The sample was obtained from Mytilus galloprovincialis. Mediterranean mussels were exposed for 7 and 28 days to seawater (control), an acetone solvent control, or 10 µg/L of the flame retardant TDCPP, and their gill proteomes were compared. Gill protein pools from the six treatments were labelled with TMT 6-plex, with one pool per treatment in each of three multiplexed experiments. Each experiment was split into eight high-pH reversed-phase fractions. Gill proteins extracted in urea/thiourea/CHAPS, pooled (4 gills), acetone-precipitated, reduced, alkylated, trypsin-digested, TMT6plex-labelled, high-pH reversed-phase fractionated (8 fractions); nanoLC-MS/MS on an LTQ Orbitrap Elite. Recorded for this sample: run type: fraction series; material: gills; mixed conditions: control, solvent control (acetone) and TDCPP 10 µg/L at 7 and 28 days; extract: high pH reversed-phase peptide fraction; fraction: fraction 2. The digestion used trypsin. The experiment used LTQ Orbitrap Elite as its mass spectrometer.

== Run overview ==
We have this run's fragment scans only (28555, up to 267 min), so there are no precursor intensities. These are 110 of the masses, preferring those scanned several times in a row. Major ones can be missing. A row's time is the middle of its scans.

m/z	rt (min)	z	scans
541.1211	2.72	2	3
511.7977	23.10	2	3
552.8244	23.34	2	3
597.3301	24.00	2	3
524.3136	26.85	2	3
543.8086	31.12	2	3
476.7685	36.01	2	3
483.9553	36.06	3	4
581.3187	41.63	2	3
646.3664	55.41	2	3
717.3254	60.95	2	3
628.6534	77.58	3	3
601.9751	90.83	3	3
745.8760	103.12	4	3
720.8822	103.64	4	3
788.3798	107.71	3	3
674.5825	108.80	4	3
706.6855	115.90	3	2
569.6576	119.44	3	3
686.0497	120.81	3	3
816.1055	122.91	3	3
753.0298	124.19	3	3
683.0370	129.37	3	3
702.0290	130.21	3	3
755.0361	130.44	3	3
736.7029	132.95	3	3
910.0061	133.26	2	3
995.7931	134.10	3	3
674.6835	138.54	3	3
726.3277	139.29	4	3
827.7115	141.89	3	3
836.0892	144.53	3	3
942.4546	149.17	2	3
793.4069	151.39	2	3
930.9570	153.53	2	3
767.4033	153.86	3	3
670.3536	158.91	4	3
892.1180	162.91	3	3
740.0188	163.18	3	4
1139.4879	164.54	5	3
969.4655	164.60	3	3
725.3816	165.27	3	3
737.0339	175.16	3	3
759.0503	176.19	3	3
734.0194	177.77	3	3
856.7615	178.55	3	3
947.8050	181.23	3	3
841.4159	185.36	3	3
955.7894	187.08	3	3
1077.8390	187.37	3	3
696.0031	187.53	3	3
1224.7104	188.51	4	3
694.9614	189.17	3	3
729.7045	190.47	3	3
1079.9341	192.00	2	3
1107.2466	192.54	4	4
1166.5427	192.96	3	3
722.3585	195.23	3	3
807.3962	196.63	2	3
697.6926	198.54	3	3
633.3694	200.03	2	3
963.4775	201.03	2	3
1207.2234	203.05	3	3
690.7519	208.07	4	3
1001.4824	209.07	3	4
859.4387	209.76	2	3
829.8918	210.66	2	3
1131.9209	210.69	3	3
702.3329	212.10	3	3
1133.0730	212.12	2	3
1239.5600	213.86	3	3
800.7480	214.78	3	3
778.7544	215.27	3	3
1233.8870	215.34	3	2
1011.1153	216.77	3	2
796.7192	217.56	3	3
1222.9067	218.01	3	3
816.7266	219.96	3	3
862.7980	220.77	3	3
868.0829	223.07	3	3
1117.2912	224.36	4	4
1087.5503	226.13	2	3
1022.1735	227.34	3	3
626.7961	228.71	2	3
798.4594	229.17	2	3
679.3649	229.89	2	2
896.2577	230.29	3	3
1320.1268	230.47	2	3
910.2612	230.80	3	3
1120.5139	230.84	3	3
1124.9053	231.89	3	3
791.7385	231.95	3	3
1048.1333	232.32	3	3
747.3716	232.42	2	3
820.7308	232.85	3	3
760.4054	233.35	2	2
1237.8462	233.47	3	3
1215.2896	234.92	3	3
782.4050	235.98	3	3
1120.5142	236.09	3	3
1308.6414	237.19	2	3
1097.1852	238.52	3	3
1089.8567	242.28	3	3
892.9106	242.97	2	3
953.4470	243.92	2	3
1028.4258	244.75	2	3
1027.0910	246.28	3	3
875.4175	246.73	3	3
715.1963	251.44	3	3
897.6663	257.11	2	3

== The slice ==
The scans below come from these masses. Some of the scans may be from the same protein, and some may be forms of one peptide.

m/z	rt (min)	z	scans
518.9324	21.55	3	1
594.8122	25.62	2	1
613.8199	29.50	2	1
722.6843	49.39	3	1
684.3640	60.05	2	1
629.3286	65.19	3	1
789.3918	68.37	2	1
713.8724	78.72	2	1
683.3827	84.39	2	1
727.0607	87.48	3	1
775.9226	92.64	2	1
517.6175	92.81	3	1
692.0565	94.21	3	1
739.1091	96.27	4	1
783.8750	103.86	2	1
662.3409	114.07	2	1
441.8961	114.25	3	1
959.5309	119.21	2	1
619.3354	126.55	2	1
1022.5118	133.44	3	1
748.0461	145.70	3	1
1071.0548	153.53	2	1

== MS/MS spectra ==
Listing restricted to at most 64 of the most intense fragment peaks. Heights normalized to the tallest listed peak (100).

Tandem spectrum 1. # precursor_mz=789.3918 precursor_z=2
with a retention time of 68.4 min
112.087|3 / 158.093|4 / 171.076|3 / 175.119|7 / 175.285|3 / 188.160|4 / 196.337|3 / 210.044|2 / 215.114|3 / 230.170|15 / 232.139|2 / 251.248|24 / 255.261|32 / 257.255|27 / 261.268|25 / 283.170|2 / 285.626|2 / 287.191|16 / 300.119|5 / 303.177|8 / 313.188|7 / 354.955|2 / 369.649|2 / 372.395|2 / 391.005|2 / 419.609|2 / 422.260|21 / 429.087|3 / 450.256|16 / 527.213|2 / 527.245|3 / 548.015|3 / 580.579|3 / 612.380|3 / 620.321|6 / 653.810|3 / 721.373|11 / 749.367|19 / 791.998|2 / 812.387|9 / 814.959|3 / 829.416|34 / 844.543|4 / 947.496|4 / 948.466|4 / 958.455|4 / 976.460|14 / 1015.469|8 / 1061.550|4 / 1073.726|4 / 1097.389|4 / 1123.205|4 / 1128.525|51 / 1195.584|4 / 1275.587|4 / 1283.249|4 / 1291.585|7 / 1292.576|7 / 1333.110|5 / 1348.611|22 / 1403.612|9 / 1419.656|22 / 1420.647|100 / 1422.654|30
Candidates, best first: {"[+229.1629]-GYP[+15.9949]GEP[+15.9949]GGLGEAGR": "likely, 75%"}
From: Collagen, type I, alpha (MGAL_10B045976, A0A8B6F890), if the peptide is right
Ions assigned: 112.087 (immonium R-NH3) | 158.093 (y1-NH3) | 175.119 (y1) | 215.114 (y2-NH3) | 230.170 (intact tag) | 232.139 (y2) | 287.191 (b1) | 300.119 (internal P[+15.9949]GE) | 303.177 (y3) | 422.260 (a2) | 450.256 (b2) | 527.245 (internal P[+15.9949]GGLGE) | 620.321 (b4) | 721.373 (a5) | 749.367 (b5) | 812.387 (y9-NH3) | 829.416 (y9) | 948.466 (a8) | 958.455 (y10) | 976.460 (b8) | 1015.469 (y11) | 1128.525 (y12) | 1275.587 (b11) | 1291.585 (y13)

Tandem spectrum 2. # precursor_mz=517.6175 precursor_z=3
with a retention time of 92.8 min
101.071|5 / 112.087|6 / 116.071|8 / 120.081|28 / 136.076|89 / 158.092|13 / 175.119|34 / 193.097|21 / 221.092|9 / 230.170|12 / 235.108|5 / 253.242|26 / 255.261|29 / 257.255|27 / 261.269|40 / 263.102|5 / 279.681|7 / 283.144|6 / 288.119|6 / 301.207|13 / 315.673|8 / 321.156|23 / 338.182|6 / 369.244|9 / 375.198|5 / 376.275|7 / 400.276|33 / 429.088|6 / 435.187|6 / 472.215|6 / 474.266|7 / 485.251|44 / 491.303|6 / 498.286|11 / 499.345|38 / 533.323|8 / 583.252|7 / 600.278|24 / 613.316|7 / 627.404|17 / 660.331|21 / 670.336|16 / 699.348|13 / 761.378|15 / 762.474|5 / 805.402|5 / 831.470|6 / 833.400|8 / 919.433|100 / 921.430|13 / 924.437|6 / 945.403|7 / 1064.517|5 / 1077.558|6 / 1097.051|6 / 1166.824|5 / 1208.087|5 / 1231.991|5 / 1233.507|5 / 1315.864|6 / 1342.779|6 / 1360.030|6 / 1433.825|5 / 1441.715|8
Candidates, best first: {"[+229.1629]-AVVQYTGEVAER": "near certain, 99%"}
From: long-chain-fatty-acid--CoA ligase (MGAL_10B048638, A0A8B6BSQ7)
Ions assigned: 101.071 (immonium Q) | 112.087 (immonium R-NH3) | 136.076 (immonium Y) | 158.092 (y1-NH3) | 175.119 (y1) | 230.170 (intact tag) | 288.119 (internal TGE) | 301.207 (b1) | 375.198 (y3) | 400.276 (b2) | 474.266 (y4) | 499.345 (b3) | 627.404 (b4) | 660.331 (y6) | 761.378 (y7) | 924.437 (y8)

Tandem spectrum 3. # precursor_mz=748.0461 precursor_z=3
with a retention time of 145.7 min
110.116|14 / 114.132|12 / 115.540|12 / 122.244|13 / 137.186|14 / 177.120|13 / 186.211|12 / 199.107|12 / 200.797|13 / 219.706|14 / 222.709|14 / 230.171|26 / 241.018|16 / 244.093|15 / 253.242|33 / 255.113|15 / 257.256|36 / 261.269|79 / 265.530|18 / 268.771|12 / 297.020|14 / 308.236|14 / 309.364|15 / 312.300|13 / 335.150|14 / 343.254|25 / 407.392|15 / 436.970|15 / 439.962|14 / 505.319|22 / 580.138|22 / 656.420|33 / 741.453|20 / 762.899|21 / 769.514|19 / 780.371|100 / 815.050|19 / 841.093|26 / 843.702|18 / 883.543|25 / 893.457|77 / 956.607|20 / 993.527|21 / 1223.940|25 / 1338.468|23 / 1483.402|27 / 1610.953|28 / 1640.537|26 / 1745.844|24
Candidates, best first: {"[+229.1629]-LALELNEPEEGVAPTDC[+57.0215]R": "toss-up, 55%"}
From: Oxysterol-binding protein 1 (MGAL_10B045262, A0A8B6HD93), if the peptide is right
Ions assigned: 230.171 (intact tag) | 335.150 (y2) | 343.254 (b1) | 656.420 (b4) | 769.514 (b5) | 883.543 (b6)

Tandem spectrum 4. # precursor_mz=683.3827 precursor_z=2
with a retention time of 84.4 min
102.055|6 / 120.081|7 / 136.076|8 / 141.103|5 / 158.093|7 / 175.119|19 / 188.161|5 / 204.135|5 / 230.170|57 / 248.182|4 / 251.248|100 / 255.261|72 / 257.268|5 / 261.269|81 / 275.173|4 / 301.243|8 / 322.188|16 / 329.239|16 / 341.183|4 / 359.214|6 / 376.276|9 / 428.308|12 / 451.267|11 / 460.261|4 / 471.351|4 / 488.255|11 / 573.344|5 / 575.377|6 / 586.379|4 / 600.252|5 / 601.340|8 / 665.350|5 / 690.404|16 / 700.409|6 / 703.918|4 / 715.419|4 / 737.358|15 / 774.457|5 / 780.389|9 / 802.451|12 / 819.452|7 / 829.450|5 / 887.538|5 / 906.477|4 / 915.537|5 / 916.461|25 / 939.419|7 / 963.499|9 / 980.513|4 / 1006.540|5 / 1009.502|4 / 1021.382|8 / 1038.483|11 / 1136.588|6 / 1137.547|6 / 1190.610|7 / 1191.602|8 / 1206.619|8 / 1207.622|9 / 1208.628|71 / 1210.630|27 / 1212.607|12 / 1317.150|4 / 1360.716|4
Candidates, best first: {"K[+229.1629]LDESLEFR": "likely, 80%", "[+229.1629]-KLDESLEFR": "long shot, 10%"}
Same sequence; the site is what is uncertain.
From: Rootletin (MGAL_10B045041, A0A8B6DSH5)
Ions assigned under the best match: 102.055 (immonium E) | 120.081 (immonium F) | 158.093 (y1-NH3) | 175.119 (y1) | 230.170 (intact tag) | 322.188 (y2) | 471.351 (b2) | 586.379 (b3) | 715.419 (b4) | 774.457 (a5) | 780.389 (y6) | 802.451 (b5) | 887.538 (a6) | 915.537 (b6)

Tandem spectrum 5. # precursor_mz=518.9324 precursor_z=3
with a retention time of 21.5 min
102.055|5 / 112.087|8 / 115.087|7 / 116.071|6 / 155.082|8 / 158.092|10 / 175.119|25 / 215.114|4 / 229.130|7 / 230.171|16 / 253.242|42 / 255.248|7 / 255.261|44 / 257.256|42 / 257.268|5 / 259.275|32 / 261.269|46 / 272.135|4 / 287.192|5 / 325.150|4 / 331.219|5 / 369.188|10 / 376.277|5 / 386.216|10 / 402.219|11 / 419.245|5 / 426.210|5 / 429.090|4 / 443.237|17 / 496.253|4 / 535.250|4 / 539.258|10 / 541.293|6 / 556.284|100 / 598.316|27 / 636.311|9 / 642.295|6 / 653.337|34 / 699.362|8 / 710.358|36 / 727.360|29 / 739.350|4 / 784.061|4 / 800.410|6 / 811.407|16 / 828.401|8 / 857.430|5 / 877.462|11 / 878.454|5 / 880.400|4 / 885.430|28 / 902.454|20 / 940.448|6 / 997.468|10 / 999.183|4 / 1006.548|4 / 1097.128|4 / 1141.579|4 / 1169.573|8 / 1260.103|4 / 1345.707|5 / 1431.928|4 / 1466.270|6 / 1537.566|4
Candidates, best first: {"[+229.1629]-GDRGETGPP[+15.9949]GPGGR": "very likely, 90%"}
From: Collagen, type I, alpha (MGAL_10B045976, A0A8B6F890)
Ions assigned: 102.055 (immonium E) | 112.087 (immonium R-NH3) | 155.082 (internal GP) | 158.092 (y1-NH3) | 175.119 (y1) | 215.114 (y2-NH3) | 230.171 (intact tag) | 272.135 (y3-NH3) | 287.192 (b1) | 325.150 (internal GPP[+15.9949]G) | 369.188 (y4-NH3) | 386.216 (y4) | 402.219 (b2) | 426.210 (y5-NH3) | 443.237 (y5) | 539.258 (y6-NH3) | 541.293 (b3-NH3) | 556.284 (y6) | 598.316 (b4-NH3) | 636.311 (y7-NH3) | 653.337 (y7) | 710.358 (y8) | 727.360 (b5-NH3) | 811.407 (y9) | 828.401 (b6-NH3) | 885.430 (b7-NH3) | 902.454 (b7) | 940.448 (y10) | 997.468 (y11) | 1141.579 (a10) | 1169.573 (b10)

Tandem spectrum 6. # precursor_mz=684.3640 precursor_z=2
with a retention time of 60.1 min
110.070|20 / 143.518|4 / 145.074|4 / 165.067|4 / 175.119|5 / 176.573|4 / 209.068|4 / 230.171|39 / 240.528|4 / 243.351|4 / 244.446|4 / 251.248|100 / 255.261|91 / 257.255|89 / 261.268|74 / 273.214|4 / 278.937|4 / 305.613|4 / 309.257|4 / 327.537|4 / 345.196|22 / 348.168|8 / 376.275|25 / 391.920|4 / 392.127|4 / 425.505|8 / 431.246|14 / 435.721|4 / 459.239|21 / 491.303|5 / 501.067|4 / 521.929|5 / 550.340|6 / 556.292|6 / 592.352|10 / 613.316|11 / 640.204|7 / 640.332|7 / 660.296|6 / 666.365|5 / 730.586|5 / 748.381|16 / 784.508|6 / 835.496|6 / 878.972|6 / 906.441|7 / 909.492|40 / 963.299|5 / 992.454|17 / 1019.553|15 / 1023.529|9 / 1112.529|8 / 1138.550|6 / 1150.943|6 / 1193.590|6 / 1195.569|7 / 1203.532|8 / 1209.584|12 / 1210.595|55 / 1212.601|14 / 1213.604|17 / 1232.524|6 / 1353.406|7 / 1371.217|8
Candidates, best first: {"[+229.1629]-DNPGYTDK[+229.1629]": "very likely, 85%"}
From: D-dopachrome decarboxylase (A0A410GSX6)
Ions assigned: 230.171 (intact tag) | 345.196 (b1) | 376.275 (y1) | 431.246 (a2) | 459.239 (b2) | 491.303 (y2) | 556.292 (b3) | 592.352 (y3) | 613.316 (b4) | 909.492 (y6) | 992.454 (b7) | 1023.529 (y7)

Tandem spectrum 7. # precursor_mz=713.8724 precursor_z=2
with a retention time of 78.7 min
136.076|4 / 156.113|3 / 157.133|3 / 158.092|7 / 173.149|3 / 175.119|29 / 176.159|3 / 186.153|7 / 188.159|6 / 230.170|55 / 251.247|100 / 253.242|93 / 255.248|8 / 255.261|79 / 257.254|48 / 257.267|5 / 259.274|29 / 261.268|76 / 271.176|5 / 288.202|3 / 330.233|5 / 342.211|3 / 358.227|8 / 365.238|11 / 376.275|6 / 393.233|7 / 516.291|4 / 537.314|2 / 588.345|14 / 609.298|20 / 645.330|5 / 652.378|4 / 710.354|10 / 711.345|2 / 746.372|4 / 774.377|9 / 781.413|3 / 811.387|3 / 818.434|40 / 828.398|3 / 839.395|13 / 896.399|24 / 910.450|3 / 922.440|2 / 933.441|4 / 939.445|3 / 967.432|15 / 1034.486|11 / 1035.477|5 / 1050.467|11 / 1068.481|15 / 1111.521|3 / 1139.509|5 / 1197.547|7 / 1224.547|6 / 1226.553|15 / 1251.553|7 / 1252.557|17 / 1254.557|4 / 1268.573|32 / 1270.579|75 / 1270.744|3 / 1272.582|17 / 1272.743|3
Candidates, best first: {"[+229.1629]-YTDTEGATALR": "near certain, 99%"}
From: VWFA domain-containing protein (MGAL_10B015620, A0A8B6D4Z7)
Ions assigned: 136.076 (immonium Y) | 158.092 (y1-NH3) | 175.119 (y1) | 230.170 (intact tag) | 271.176 (y2-NH3) | 288.202 (y2) | 342.211 (y3-NH3) | 365.238 (a1) | 393.233 (b1) | 588.345 (y6) | 710.354 (b4) | 818.434 (y8) | 839.395 (b5)

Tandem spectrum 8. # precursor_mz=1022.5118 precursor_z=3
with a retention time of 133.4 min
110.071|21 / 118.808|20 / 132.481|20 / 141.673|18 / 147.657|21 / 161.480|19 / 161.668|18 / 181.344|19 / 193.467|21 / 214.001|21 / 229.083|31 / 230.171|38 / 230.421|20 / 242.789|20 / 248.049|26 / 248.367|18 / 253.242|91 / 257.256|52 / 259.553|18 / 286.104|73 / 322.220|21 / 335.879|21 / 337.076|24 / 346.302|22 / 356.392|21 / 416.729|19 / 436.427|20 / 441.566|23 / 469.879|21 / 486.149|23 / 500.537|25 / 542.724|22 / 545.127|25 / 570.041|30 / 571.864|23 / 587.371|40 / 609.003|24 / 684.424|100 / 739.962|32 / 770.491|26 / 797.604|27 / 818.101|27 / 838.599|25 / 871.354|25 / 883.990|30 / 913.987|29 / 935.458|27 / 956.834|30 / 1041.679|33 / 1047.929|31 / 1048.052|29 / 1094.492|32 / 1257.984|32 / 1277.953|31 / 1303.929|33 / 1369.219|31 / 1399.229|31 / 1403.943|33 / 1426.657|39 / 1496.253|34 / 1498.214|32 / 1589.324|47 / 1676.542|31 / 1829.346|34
Candidates, best first: {"[+42.0106]-ADGINPQSNFVDEHLDDDK[+229.1629]PPGGK[+229.1629]": "toss-up, 60%"}
From: HSac2 domain-containing protein (MGAL_10B085718, A0A8B6HL43), if the peptide is right
Ions assigned: 110.071 (immonium H) | 229.083 (b2) | 230.171 (intact tag) | 286.104 (b3) | 587.371 (y4) | 684.424 (y5) | 1041.679 (y6)

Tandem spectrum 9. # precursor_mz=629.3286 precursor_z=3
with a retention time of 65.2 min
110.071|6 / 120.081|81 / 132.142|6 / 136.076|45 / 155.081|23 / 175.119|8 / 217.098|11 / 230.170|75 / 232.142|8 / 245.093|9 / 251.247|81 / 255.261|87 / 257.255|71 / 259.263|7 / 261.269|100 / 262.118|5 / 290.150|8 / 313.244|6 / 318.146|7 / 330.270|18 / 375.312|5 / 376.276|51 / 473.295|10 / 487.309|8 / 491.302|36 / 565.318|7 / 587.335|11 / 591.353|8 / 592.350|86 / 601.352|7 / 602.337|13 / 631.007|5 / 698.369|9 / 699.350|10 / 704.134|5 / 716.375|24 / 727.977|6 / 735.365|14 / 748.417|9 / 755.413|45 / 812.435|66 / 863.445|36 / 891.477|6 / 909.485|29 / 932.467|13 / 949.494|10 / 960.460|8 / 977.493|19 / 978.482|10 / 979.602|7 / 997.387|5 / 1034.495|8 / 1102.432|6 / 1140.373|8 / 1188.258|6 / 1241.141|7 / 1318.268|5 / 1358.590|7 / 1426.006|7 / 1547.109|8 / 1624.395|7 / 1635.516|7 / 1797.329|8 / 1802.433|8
Against scan 6, the neutral mass is about 518.25 Da heavier. Shared peaks include scan 6's y1, y2, y3 and y6. Shifted by that mass: scan 6's b1 to 863.445 (b5 here), b2 to 977.493 (b6 here).
Candidates, best first: {"FNEK[+229.1629]DNPGYTDK[+229.1629]": "near certain, 99%"}
From: D-dopachrome decarboxylase (A0A410GSX6)
Ions assigned: 120.081 (immonium F) | 136.076 (immonium Y) | 155.081 (internal PG) | 230.170 (intact tag) | 245.093 (b2-NH3) | 262.118 (b2) | 318.146 (internal PGY) | 376.276 (y1) | 473.295 (y2-H2O) | 487.309 (internal EK[+229.1629]) | 491.302 (y2) | 587.335 (internal K[+229.1629]DN) | 592.350 (y3) | 601.352 (internal NEK[+229.1629]) | 602.337 (internal EK[+229.1629]D) | 716.375 (internal NEK[+229.1629]D) | 748.417 (b4) | 755.413 (y4) | 812.435 (y5) | 863.445 (b5) | 891.477 (y6-H2O) | 909.485 (y6) | 949.494 (a6) | 960.460 (b6-NH3) | 977.493 (b6)

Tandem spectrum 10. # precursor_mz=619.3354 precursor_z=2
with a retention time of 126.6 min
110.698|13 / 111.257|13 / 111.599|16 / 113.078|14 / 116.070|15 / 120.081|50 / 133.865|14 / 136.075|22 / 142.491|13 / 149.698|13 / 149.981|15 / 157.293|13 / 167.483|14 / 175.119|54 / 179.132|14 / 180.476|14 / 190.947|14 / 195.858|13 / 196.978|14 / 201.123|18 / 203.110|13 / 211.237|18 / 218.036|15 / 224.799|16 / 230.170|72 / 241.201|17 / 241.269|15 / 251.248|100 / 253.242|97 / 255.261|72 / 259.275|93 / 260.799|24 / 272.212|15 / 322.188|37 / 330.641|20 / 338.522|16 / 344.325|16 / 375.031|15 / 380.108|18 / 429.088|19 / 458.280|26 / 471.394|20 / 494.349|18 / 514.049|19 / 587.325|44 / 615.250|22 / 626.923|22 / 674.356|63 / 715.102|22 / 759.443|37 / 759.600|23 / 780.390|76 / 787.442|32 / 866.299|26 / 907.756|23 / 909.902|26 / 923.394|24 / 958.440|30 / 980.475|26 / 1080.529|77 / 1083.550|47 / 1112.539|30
Candidates, best first: {"[+229.1629]-LDESLEFR": "near certain, 98%"}
From: Rootletin (MGAL_10B045041, A0A8B6DSH5)
Ions assigned: 120.081 (immonium F) | 175.119 (y1) | 230.170 (intact tag) | 322.188 (y2) | 458.280 (b2) | 587.325 (b3) | 674.356 (b4) | 759.443 (a5) | 780.390 (y6) | 787.442 (b5)

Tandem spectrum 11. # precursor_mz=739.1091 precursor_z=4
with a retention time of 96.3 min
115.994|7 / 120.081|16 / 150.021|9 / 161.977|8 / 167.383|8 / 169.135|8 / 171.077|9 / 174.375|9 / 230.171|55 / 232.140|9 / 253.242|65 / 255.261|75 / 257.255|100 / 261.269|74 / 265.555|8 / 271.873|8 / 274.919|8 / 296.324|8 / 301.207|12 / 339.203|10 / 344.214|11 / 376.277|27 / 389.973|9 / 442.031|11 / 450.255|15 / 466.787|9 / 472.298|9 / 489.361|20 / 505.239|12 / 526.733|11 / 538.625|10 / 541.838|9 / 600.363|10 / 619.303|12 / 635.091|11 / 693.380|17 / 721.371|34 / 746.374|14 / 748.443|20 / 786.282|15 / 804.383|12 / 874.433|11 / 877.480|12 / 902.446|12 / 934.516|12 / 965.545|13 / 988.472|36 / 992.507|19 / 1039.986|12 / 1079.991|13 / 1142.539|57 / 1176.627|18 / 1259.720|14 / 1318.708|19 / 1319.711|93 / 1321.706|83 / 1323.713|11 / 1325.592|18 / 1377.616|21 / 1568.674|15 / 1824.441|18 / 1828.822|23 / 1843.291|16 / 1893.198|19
Candidates, best first: no confident match

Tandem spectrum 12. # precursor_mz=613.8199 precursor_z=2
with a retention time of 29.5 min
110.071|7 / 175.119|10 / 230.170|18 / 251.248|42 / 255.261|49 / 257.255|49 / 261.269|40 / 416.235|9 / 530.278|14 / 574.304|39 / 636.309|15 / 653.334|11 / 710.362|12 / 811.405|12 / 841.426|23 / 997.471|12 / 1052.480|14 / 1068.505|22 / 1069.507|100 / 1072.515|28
Compared with scan 5, the neutral mass is about 328.15 Da lighter. Recurring here: scan 5's y1, y7, y8 and y9. Moved by the same mass: scan 5's b7 to 574.304 (b4 here), b10 to 841.426 (b7 here).
Candidates, best first: {"[+229.1629]-GETGPP[+15.9949]GPGGR": "likely, 65%", "[+229.1629]-GETGPPGP[+15.9949]GGR": "long shot, 5%"}
Same sequence; the site is what is uncertain.
From: Collagen, type I, alpha (MGAL_10B045976, A0A8B6F890), if the peptide is right
Ions assigned under the best match: 175.119 (y1) | 230.170 (intact tag) | 416.235 (b2) | 574.304 (b4) | 636.309 (y7-NH3) | 653.334 (y7) | 710.362 (y8) | 811.405 (y9) | 841.426 (b7)

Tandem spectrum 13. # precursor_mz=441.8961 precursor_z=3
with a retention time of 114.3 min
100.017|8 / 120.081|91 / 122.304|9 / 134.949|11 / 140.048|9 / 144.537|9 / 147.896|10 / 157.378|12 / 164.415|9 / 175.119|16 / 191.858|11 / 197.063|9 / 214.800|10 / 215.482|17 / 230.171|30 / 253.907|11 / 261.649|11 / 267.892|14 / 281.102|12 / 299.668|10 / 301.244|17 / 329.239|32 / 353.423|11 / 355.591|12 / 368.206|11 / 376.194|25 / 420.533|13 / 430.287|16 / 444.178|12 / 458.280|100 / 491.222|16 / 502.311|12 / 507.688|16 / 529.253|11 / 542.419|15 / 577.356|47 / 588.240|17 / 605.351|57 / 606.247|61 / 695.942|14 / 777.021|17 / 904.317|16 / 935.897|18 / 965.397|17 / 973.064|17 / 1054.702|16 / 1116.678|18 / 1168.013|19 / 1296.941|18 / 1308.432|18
Candidates, best first: {"[+229.1629]-VEFLDDSNR": "near certain, 99%"}
From: Small ribosomal subunit protein eS28 (AM593_06463, A0A3L5TR56)
Ions assigned: 120.081 (immonium F) | 175.119 (y1) | 230.171 (intact tag) | 301.244 (a1) | 329.239 (b1) | 376.194 (y3) | 430.287 (a2) | 458.280 (b2) | 491.222 (y4) | 577.356 (a3) | 588.240 (y5-H2O) | 605.351 (b3) | 606.247 (y5)

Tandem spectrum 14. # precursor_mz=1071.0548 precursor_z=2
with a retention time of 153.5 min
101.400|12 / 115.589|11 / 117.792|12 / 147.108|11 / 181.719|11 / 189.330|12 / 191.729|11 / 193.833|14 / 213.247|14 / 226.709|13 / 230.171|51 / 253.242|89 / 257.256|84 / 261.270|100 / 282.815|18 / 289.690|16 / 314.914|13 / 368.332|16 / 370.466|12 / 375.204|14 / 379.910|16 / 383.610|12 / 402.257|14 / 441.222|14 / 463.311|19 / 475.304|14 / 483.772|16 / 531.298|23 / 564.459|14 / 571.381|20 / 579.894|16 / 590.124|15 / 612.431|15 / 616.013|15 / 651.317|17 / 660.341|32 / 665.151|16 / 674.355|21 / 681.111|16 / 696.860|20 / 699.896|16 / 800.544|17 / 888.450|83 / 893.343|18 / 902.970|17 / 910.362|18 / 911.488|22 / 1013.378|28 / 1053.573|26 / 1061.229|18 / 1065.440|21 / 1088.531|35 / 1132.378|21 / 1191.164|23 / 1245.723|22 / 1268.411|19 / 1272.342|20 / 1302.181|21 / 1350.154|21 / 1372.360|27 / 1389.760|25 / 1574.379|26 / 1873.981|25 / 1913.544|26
Candidates, best first: {"[+229.1629]-TAEELDAELEAYNSK[+229.1629]": "very likely, 90%"}
From: THO complex subunit 4 (MGAL_10B069846, A0A8B6CH34)
Ions assigned: 230.171 (intact tag) | 402.257 (b2) | 463.311 (y2) | 531.298 (b3) | 660.341 (b4) | 888.450 (b6) | 1053.573 (y7) | 1088.531 (b8)

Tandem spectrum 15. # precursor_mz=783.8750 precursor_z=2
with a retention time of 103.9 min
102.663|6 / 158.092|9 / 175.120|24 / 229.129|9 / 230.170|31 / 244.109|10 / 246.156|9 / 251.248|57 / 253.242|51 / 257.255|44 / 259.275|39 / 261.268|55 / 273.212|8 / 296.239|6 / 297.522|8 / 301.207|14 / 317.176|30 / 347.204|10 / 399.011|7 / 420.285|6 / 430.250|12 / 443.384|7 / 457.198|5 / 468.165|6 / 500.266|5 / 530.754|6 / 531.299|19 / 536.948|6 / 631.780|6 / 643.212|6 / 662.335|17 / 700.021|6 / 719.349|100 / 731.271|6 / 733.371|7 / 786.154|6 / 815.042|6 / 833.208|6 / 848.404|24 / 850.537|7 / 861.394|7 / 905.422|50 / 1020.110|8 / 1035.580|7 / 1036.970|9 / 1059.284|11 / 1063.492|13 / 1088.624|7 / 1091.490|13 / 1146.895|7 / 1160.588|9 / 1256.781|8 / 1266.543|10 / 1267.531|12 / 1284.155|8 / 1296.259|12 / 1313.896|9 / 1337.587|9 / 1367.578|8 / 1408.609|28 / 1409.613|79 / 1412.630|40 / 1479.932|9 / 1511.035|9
Candidates, best first: {"[+229.1629]-AETMADGWETAR": "near certain, 99%"}
From: Allantoate amidinohydrolase (MGAL_10B013407, A0A8B6HRT0)
Ions assigned: 158.092 (y1-NH3) | 175.120 (y1) | 229.129 (y2-NH3) | 230.170 (intact tag) | 246.156 (y2) | 273.212 (a1) | 301.207 (b1) | 347.204 (y3) | 430.250 (b2) | 531.299 (b3) | 662.335 (b4) | 719.349 (y6) | 733.371 (b5) | 848.404 (b6) | 905.422 (b7) | 1266.543 (y11)

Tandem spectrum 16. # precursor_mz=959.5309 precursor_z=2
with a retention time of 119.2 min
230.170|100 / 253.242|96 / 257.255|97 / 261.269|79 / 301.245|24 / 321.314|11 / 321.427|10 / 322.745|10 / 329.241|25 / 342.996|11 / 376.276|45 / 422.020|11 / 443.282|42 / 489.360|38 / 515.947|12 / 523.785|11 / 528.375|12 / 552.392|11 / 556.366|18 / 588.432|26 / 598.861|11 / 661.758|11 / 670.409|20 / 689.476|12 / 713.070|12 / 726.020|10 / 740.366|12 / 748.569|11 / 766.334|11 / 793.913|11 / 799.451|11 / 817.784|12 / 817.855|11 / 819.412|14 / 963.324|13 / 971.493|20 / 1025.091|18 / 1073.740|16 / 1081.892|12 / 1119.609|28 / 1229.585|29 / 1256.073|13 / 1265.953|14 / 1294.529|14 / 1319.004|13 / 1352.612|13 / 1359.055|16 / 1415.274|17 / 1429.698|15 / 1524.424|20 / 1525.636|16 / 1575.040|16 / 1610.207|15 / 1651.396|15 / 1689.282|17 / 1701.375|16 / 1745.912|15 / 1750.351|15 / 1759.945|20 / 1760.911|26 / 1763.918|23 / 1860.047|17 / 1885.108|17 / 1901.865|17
Candidates, best first: {"[+229.1629]-VNINEGDEETVIK[+229.1629]": "near certain, 99%"}
From: EF-hand domain-containing protein (MGAL_10B077329, A0A8B6CPK8)
Ions assigned: 230.170 (intact tag) | 301.245 (a1) | 329.241 (b1) | 376.276 (y1) | 443.282 (b2) | 489.360 (y2) | 528.375 (a3) | 556.366 (b3) | 588.432 (y3) | 670.409 (b4) | 689.476 (y4) | 799.451 (b5) | 971.493 (b7) | 1119.609 (y8) | 1229.585 (b9) | 1429.698 (b11)

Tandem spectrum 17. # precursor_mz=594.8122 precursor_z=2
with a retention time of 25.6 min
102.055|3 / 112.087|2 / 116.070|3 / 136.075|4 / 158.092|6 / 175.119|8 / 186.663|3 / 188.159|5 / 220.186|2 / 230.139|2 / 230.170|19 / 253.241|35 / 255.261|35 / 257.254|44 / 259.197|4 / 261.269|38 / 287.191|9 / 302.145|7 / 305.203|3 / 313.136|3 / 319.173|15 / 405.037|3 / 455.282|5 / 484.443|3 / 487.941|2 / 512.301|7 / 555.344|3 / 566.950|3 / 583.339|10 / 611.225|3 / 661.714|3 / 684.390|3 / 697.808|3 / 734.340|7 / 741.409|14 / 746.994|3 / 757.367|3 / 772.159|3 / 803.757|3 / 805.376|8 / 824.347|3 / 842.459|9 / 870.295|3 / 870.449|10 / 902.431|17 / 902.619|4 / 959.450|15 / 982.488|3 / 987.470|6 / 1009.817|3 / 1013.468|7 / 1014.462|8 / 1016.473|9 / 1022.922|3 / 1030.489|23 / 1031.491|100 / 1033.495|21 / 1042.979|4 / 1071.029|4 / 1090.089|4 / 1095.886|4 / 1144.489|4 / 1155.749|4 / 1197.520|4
Candidates, best first: {"[+229.1629]-GPAGATGESGR": "near certain, 99%"}
From: Collagen, type I, alpha (MGAL_10B045976, A0A8B6F890)
Ions assigned: 102.055 (immonium E) | 112.087 (immonium R-NH3) | 158.092 (y1-NH3) | 175.119 (y1) | 230.170 (intact tag) | 259.197 (a1) | 287.191 (b1) | 302.145 (y3-NH3) | 319.173 (y3) | 455.282 (b3) | 512.301 (b4) | 555.344 (a5) | 583.339 (b5) | 684.390 (b6) | 734.340 (y8) | 741.409 (b7) | 805.376 (y9) | 842.459 (a8) | 870.449 (b8) | 902.431 (y10)

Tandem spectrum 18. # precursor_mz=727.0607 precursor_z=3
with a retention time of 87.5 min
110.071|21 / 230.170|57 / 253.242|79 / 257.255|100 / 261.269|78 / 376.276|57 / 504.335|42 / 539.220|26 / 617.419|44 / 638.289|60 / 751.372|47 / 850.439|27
Candidates, best first: {"HSEANVLVVENNQQLQK[+229.1629]": "very likely, 90%"}
From: long-chain-fatty-acid--CoA ligase (MGAL_10B048638, A0A8B6BSQ7)
Ions assigned: 110.071 (immonium H) | 230.170 (intact tag) | 376.276 (y1) | 504.335 (y2) | 539.220 (b5) | 617.419 (y3) | 638.289 (b6) | 751.372 (b7) | 850.439 (b8)

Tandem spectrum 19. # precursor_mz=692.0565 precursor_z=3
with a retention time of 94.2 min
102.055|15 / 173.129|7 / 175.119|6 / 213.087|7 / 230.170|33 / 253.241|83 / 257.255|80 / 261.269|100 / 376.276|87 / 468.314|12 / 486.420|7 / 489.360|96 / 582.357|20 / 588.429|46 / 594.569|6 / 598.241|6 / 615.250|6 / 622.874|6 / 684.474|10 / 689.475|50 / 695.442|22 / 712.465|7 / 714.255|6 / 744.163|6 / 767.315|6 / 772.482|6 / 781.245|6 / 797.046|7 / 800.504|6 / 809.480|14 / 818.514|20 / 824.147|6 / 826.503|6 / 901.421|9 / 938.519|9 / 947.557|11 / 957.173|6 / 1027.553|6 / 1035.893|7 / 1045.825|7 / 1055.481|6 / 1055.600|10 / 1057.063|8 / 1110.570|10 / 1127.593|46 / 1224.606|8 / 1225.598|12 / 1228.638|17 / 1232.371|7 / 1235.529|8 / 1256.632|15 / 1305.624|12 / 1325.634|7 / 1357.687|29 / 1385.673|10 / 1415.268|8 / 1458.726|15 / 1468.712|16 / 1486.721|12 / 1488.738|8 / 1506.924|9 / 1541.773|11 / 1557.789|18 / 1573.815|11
Compared with scan 16, this peptide measures about 156.10 Da heavier. Recurring here: that scan's y1, y2, y3 and y4. Shifted by that mass: that scan's b3 to 712.465 (b4 here), b4 to 826.503 (b5 here), b7 to 1127.593 (b8 here), b9 to 1385.673 (b10 here).
Candidates, best first: {"[+229.1629]-RVNINEGDEETVIK[+229.1629]": "near certain, 99%"}
From: EF-hand domain-containing protein (MGAL_10B077329, A0A8B6CPK8)
Ions assigned: 102.055 (immonium E) | 230.170 (intact tag) | 376.276 (y1) | 468.314 (b2-NH3) | 489.360 (y2) | 582.357 (b3-NH3) | 588.429 (y3) | 689.475 (y4) | 695.442 (b4-NH3) | 712.465 (b4) | 800.504 (y5-H2O) | 809.480 (b5-NH3) | 818.514 (y5) | 826.503 (b5) | 938.519 (b6-NH3) | 947.557 (y6) | 1110.570 (b8-NH3) | 1127.593 (b8) | 1228.638 (a9) | 1256.632 (b9) | 1357.687 (a10) | 1385.673 (b10) | 1458.726 (y11-NH3) | 1468.712 (b11-H2O) | 1486.721 (b11)

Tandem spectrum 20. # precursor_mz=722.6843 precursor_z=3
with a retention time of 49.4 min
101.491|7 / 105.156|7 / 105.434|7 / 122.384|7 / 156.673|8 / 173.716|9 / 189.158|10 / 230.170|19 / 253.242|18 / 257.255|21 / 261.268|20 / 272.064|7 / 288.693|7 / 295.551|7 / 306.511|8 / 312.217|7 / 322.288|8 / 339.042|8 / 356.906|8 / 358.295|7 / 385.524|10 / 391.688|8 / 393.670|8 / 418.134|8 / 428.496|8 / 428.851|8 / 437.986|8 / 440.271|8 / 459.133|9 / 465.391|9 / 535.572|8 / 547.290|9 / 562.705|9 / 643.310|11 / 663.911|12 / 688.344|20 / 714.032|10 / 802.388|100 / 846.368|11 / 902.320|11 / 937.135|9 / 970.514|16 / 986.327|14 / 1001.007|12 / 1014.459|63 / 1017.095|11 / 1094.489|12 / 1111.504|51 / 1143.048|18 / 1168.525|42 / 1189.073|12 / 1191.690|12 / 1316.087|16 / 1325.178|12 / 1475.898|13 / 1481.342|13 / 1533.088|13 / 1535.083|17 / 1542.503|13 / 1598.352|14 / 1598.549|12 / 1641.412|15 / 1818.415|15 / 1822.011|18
Candidates, best first: {"[+229.1629]-GSQGEGGPVGPP[+15.9949]GNSGPQGER": "long shot, 35%"}
From: Collagen, type I, alpha (MGAL_10B045976, A0A8B6F890), if the peptide is right
Ions assigned: 230.170 (intact tag) | 643.310 (y6) | 688.344 (b5) | 802.388 (b7) | 1014.459 (y10) | 1094.489 (y11-NH3) | 1111.504 (y11) | 1168.525 (y12)

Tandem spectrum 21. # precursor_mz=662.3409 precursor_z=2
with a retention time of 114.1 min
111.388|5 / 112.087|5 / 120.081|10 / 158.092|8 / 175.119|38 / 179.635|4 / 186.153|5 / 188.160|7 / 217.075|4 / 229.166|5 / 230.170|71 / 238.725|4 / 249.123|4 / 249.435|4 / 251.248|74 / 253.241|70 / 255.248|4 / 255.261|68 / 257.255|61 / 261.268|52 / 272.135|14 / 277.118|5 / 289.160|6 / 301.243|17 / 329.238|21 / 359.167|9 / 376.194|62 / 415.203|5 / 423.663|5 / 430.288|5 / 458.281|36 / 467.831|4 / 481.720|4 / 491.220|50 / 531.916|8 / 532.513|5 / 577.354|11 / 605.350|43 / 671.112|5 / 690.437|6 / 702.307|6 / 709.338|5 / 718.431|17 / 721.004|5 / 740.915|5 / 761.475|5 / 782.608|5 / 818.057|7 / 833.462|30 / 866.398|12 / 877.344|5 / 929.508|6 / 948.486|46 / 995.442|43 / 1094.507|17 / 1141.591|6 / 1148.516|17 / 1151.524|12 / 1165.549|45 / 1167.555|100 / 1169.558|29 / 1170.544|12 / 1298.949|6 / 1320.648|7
The same neutral mass as scan 13, in a different charge state and at about the same time. The peaks in common include scan 13's b1, b2, b3, y1, y3 and y4.
Candidates, best first: {"[+229.1629]-VEFLDDSNR": "near certain, 99%"}
From: Small ribosomal subunit protein eS28 (AM593_06463, A0A3L5TR56)
Ions assigned: 112.087 (immonium R-NH3) | 120.081 (immonium F) | 158.092 (y1-NH3) | 175.119 (y1) | 230.170 (intact tag) | 272.135 (y2-NH3) | 289.160 (y2) | 301.243 (a1) | 329.238 (b1) | 359.167 (y3-NH3) | 376.194 (y3) | 430.288 (a2) | 458.281 (b2) | 491.220 (y4) | 577.354 (a3) | 605.350 (b3) | 690.437 (a4) | 702.307 (y6-NH3) | 718.431 (b4) | 833.462 (b5) | 866.398 (y7) | 948.486 (b6) | 995.442 (y8)

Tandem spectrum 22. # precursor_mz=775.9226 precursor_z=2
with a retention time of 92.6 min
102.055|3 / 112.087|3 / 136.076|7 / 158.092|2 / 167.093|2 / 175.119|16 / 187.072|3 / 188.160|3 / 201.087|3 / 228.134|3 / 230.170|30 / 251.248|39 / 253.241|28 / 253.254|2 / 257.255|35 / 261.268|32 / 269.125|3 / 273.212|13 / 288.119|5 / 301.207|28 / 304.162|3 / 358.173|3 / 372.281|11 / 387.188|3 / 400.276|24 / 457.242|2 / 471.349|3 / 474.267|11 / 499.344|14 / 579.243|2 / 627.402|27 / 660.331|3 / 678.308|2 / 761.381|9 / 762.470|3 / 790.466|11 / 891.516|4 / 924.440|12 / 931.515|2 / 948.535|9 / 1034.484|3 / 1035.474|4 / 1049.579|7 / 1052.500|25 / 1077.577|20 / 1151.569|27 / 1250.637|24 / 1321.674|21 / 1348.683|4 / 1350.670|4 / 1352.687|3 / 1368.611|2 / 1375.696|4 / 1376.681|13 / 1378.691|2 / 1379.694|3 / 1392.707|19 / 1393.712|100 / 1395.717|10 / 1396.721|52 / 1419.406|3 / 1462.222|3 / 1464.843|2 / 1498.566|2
Same neutral mass as scan 2, in a different charge state and at about the same time. Recurring here: that scan's b2, b3, b4, y1, y4, y6, y7 and y8.
Candidates, best first: {"[+229.1629]-AVVQYTGEVAER": "near certain, 99%"}
From: long-chain-fatty-acid--CoA ligase (MGAL_10B048638, A0A8B6BSQ7)
Ions assigned: 102.055 (immonium E) | 112.087 (immonium R-NH3) | 136.076 (immonium Y) | 158.092 (y1-NH3) | 175.119 (y1) | 187.072 (internal GE) | 201.087 (internal AE) | 228.134 (internal VQ) | 230.170 (intact tag) | 273.212 (a1) | 288.119 (internal TGE) | 301.207 (b1) | 304.162 (y2) | 358.173 (y3-NH3) | 372.281 (a2) | 387.188 (internal TGEV) | 400.276 (b2) | 457.242 (y4-NH3) | 471.349 (a3) | 474.267 (y4) | 499.344 (b3) | 627.402 (b4) | 660.331 (y6) | 761.381 (y7) | 762.470 (a5) | 790.466 (b5) | 891.516 (b6) | 924.440 (y8) | 931.515 (b7-NH3) | 948.535 (b7) | 1034.484 (y9-H2O) | 1035.474 (y9-NH3) | 1049.579 (a8) | 1052.500 (y9) | 1077.577 (b8) | 1151.569 (y10) | 1250.637 (y11)

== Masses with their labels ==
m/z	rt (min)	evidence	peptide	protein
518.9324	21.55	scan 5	[+229.1629]-GDRGETGPP[+15.9949]GPGGR	Collagen, type I, alpha (A0A8B6F890)
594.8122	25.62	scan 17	[+229.1629]-GPAGATGESGR	Collagen, type I, alpha (A0A8B6F890)
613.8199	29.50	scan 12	[+229.1629]-GETGPP[+15.9949]GPGGR (uncertain)	Collagen, type I, alpha (A0A8B6F890), if the peptide is right
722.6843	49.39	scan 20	[+229.1629]-GSQGEGGPVGPP[+15.9949]GNSGPQGER (only a guess)	Collagen, type I, alpha (A0A8B6F890), if the peptide is right
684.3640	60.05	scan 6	[+229.1629]-DNPGYTDK[+229.1629]	D-dopachrome decarboxylase (A0A410GSX6)
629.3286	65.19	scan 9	FNEK[+229.1629]DNPGYTDK[+229.1629]	D-dopachrome decarboxylase (A0A410GSX6)
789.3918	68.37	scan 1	[+229.1629]-GYP[+15.9949]GEP[+15.9949]GGLGEAGR (uncertain)	Collagen, type I, alpha (A0A8B6F890), if the peptide is right
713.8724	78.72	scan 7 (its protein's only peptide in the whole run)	[+229.1629]-YTDTEGATALR	VWFA domain-containing protein (A0A8B6D4Z7) (rests on one peptide)
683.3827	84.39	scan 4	K[+229.1629]LDESLEFR (site uncertain)	Rootletin (A0A8B6DSH5)
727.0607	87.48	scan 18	HSEANVLVVENNQQLQK[+229.1629]	long-chain-fatty-acid--CoA ligase (A0A8B6BSQ7)
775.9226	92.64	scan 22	[+229.1629]-AVVQYTGEVAER	long-chain-fatty-acid--CoA ligase (A0A8B6BSQ7)
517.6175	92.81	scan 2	[+229.1629]-AVVQYTGEVAER	long-chain-fatty-acid--CoA ligase (A0A8B6BSQ7)
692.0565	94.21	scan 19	[+229.1629]-RVNINEGDEETVIK[+229.1629]	EF-hand domain-containing protein (A0A8B6CPK8)
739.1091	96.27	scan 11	unknown	-
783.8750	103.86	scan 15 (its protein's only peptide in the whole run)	[+229.1629]-AETMADGWETAR	Allantoate amidinohydrolase (A0A8B6HRT0) (rests on one peptide)
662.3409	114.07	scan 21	[+229.1629]-VEFLDDSNR	Small ribosomal subunit protein eS28 (A0A3L5TR56)
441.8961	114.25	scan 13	[+229.1629]-VEFLDDSNR	Small ribosomal subunit protein eS28 (A0A3L5TR56)
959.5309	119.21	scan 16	[+229.1629]-VNINEGDEETVIK[+229.1629]	EF-hand domain-containing protein (A0A8B6CPK8)
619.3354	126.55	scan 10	[+229.1629]-LDESLEFR	Rootletin (A0A8B6DSH5)
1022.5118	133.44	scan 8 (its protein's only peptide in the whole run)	[+42.0106]-ADGINPQSNFVDEHLDDDK[+229.1629]PPGGK[+229.1629] (uncertain)	HSac2 domain-containing protein (A0A8B6HL43), if the peptide is right (rests on one peptide)
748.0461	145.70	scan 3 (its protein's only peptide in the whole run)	[+229.1629]-LALELNEPEEGVAPTDC[+57.0215]R (uncertain)	Oxysterol-binding protein 1 (A0A8B6HD93), if the peptide is right (rests on one peptide)
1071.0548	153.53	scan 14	[+229.1629]-TAEELDAELEAYNSK[+229.1629]	THO complex subunit 4 (A0A8B6CH34)

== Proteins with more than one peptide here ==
- Scans 2, 18 and 22: 2 peptides of long-chain-fatty-acid--CoA ligase (MGAL_10B048638, A0A8B6BSQ7). These scans cover residues 354-370 and 383-394 of its 874 residues.
- Scans 4 and 10: 2 peptides of Rootletin (MGAL_10B045041, A0A8B6DSH5). These scans cover residues 148-156 of its 201 residues.
- Scans 5 and 17: 2 peptides of Collagen, type I, alpha (MGAL_10B045976, A0A8B6F890). These scans cover residues 320-333 and 503-513 of its 856 residues. Scans 1, 12 and 20 may belong here too.
- Scans 6 and 9: 2 peptides of D-dopachrome decarboxylase (A0A410GSX6). These scans cover residues 68-79 of its 111 residues.
- Scans 16 and 19: 2 peptides of EF-hand domain-containing protein (MGAL_10B077329, A0A8B6CPK8). These scans cover residues 13-26 of its 102 residues.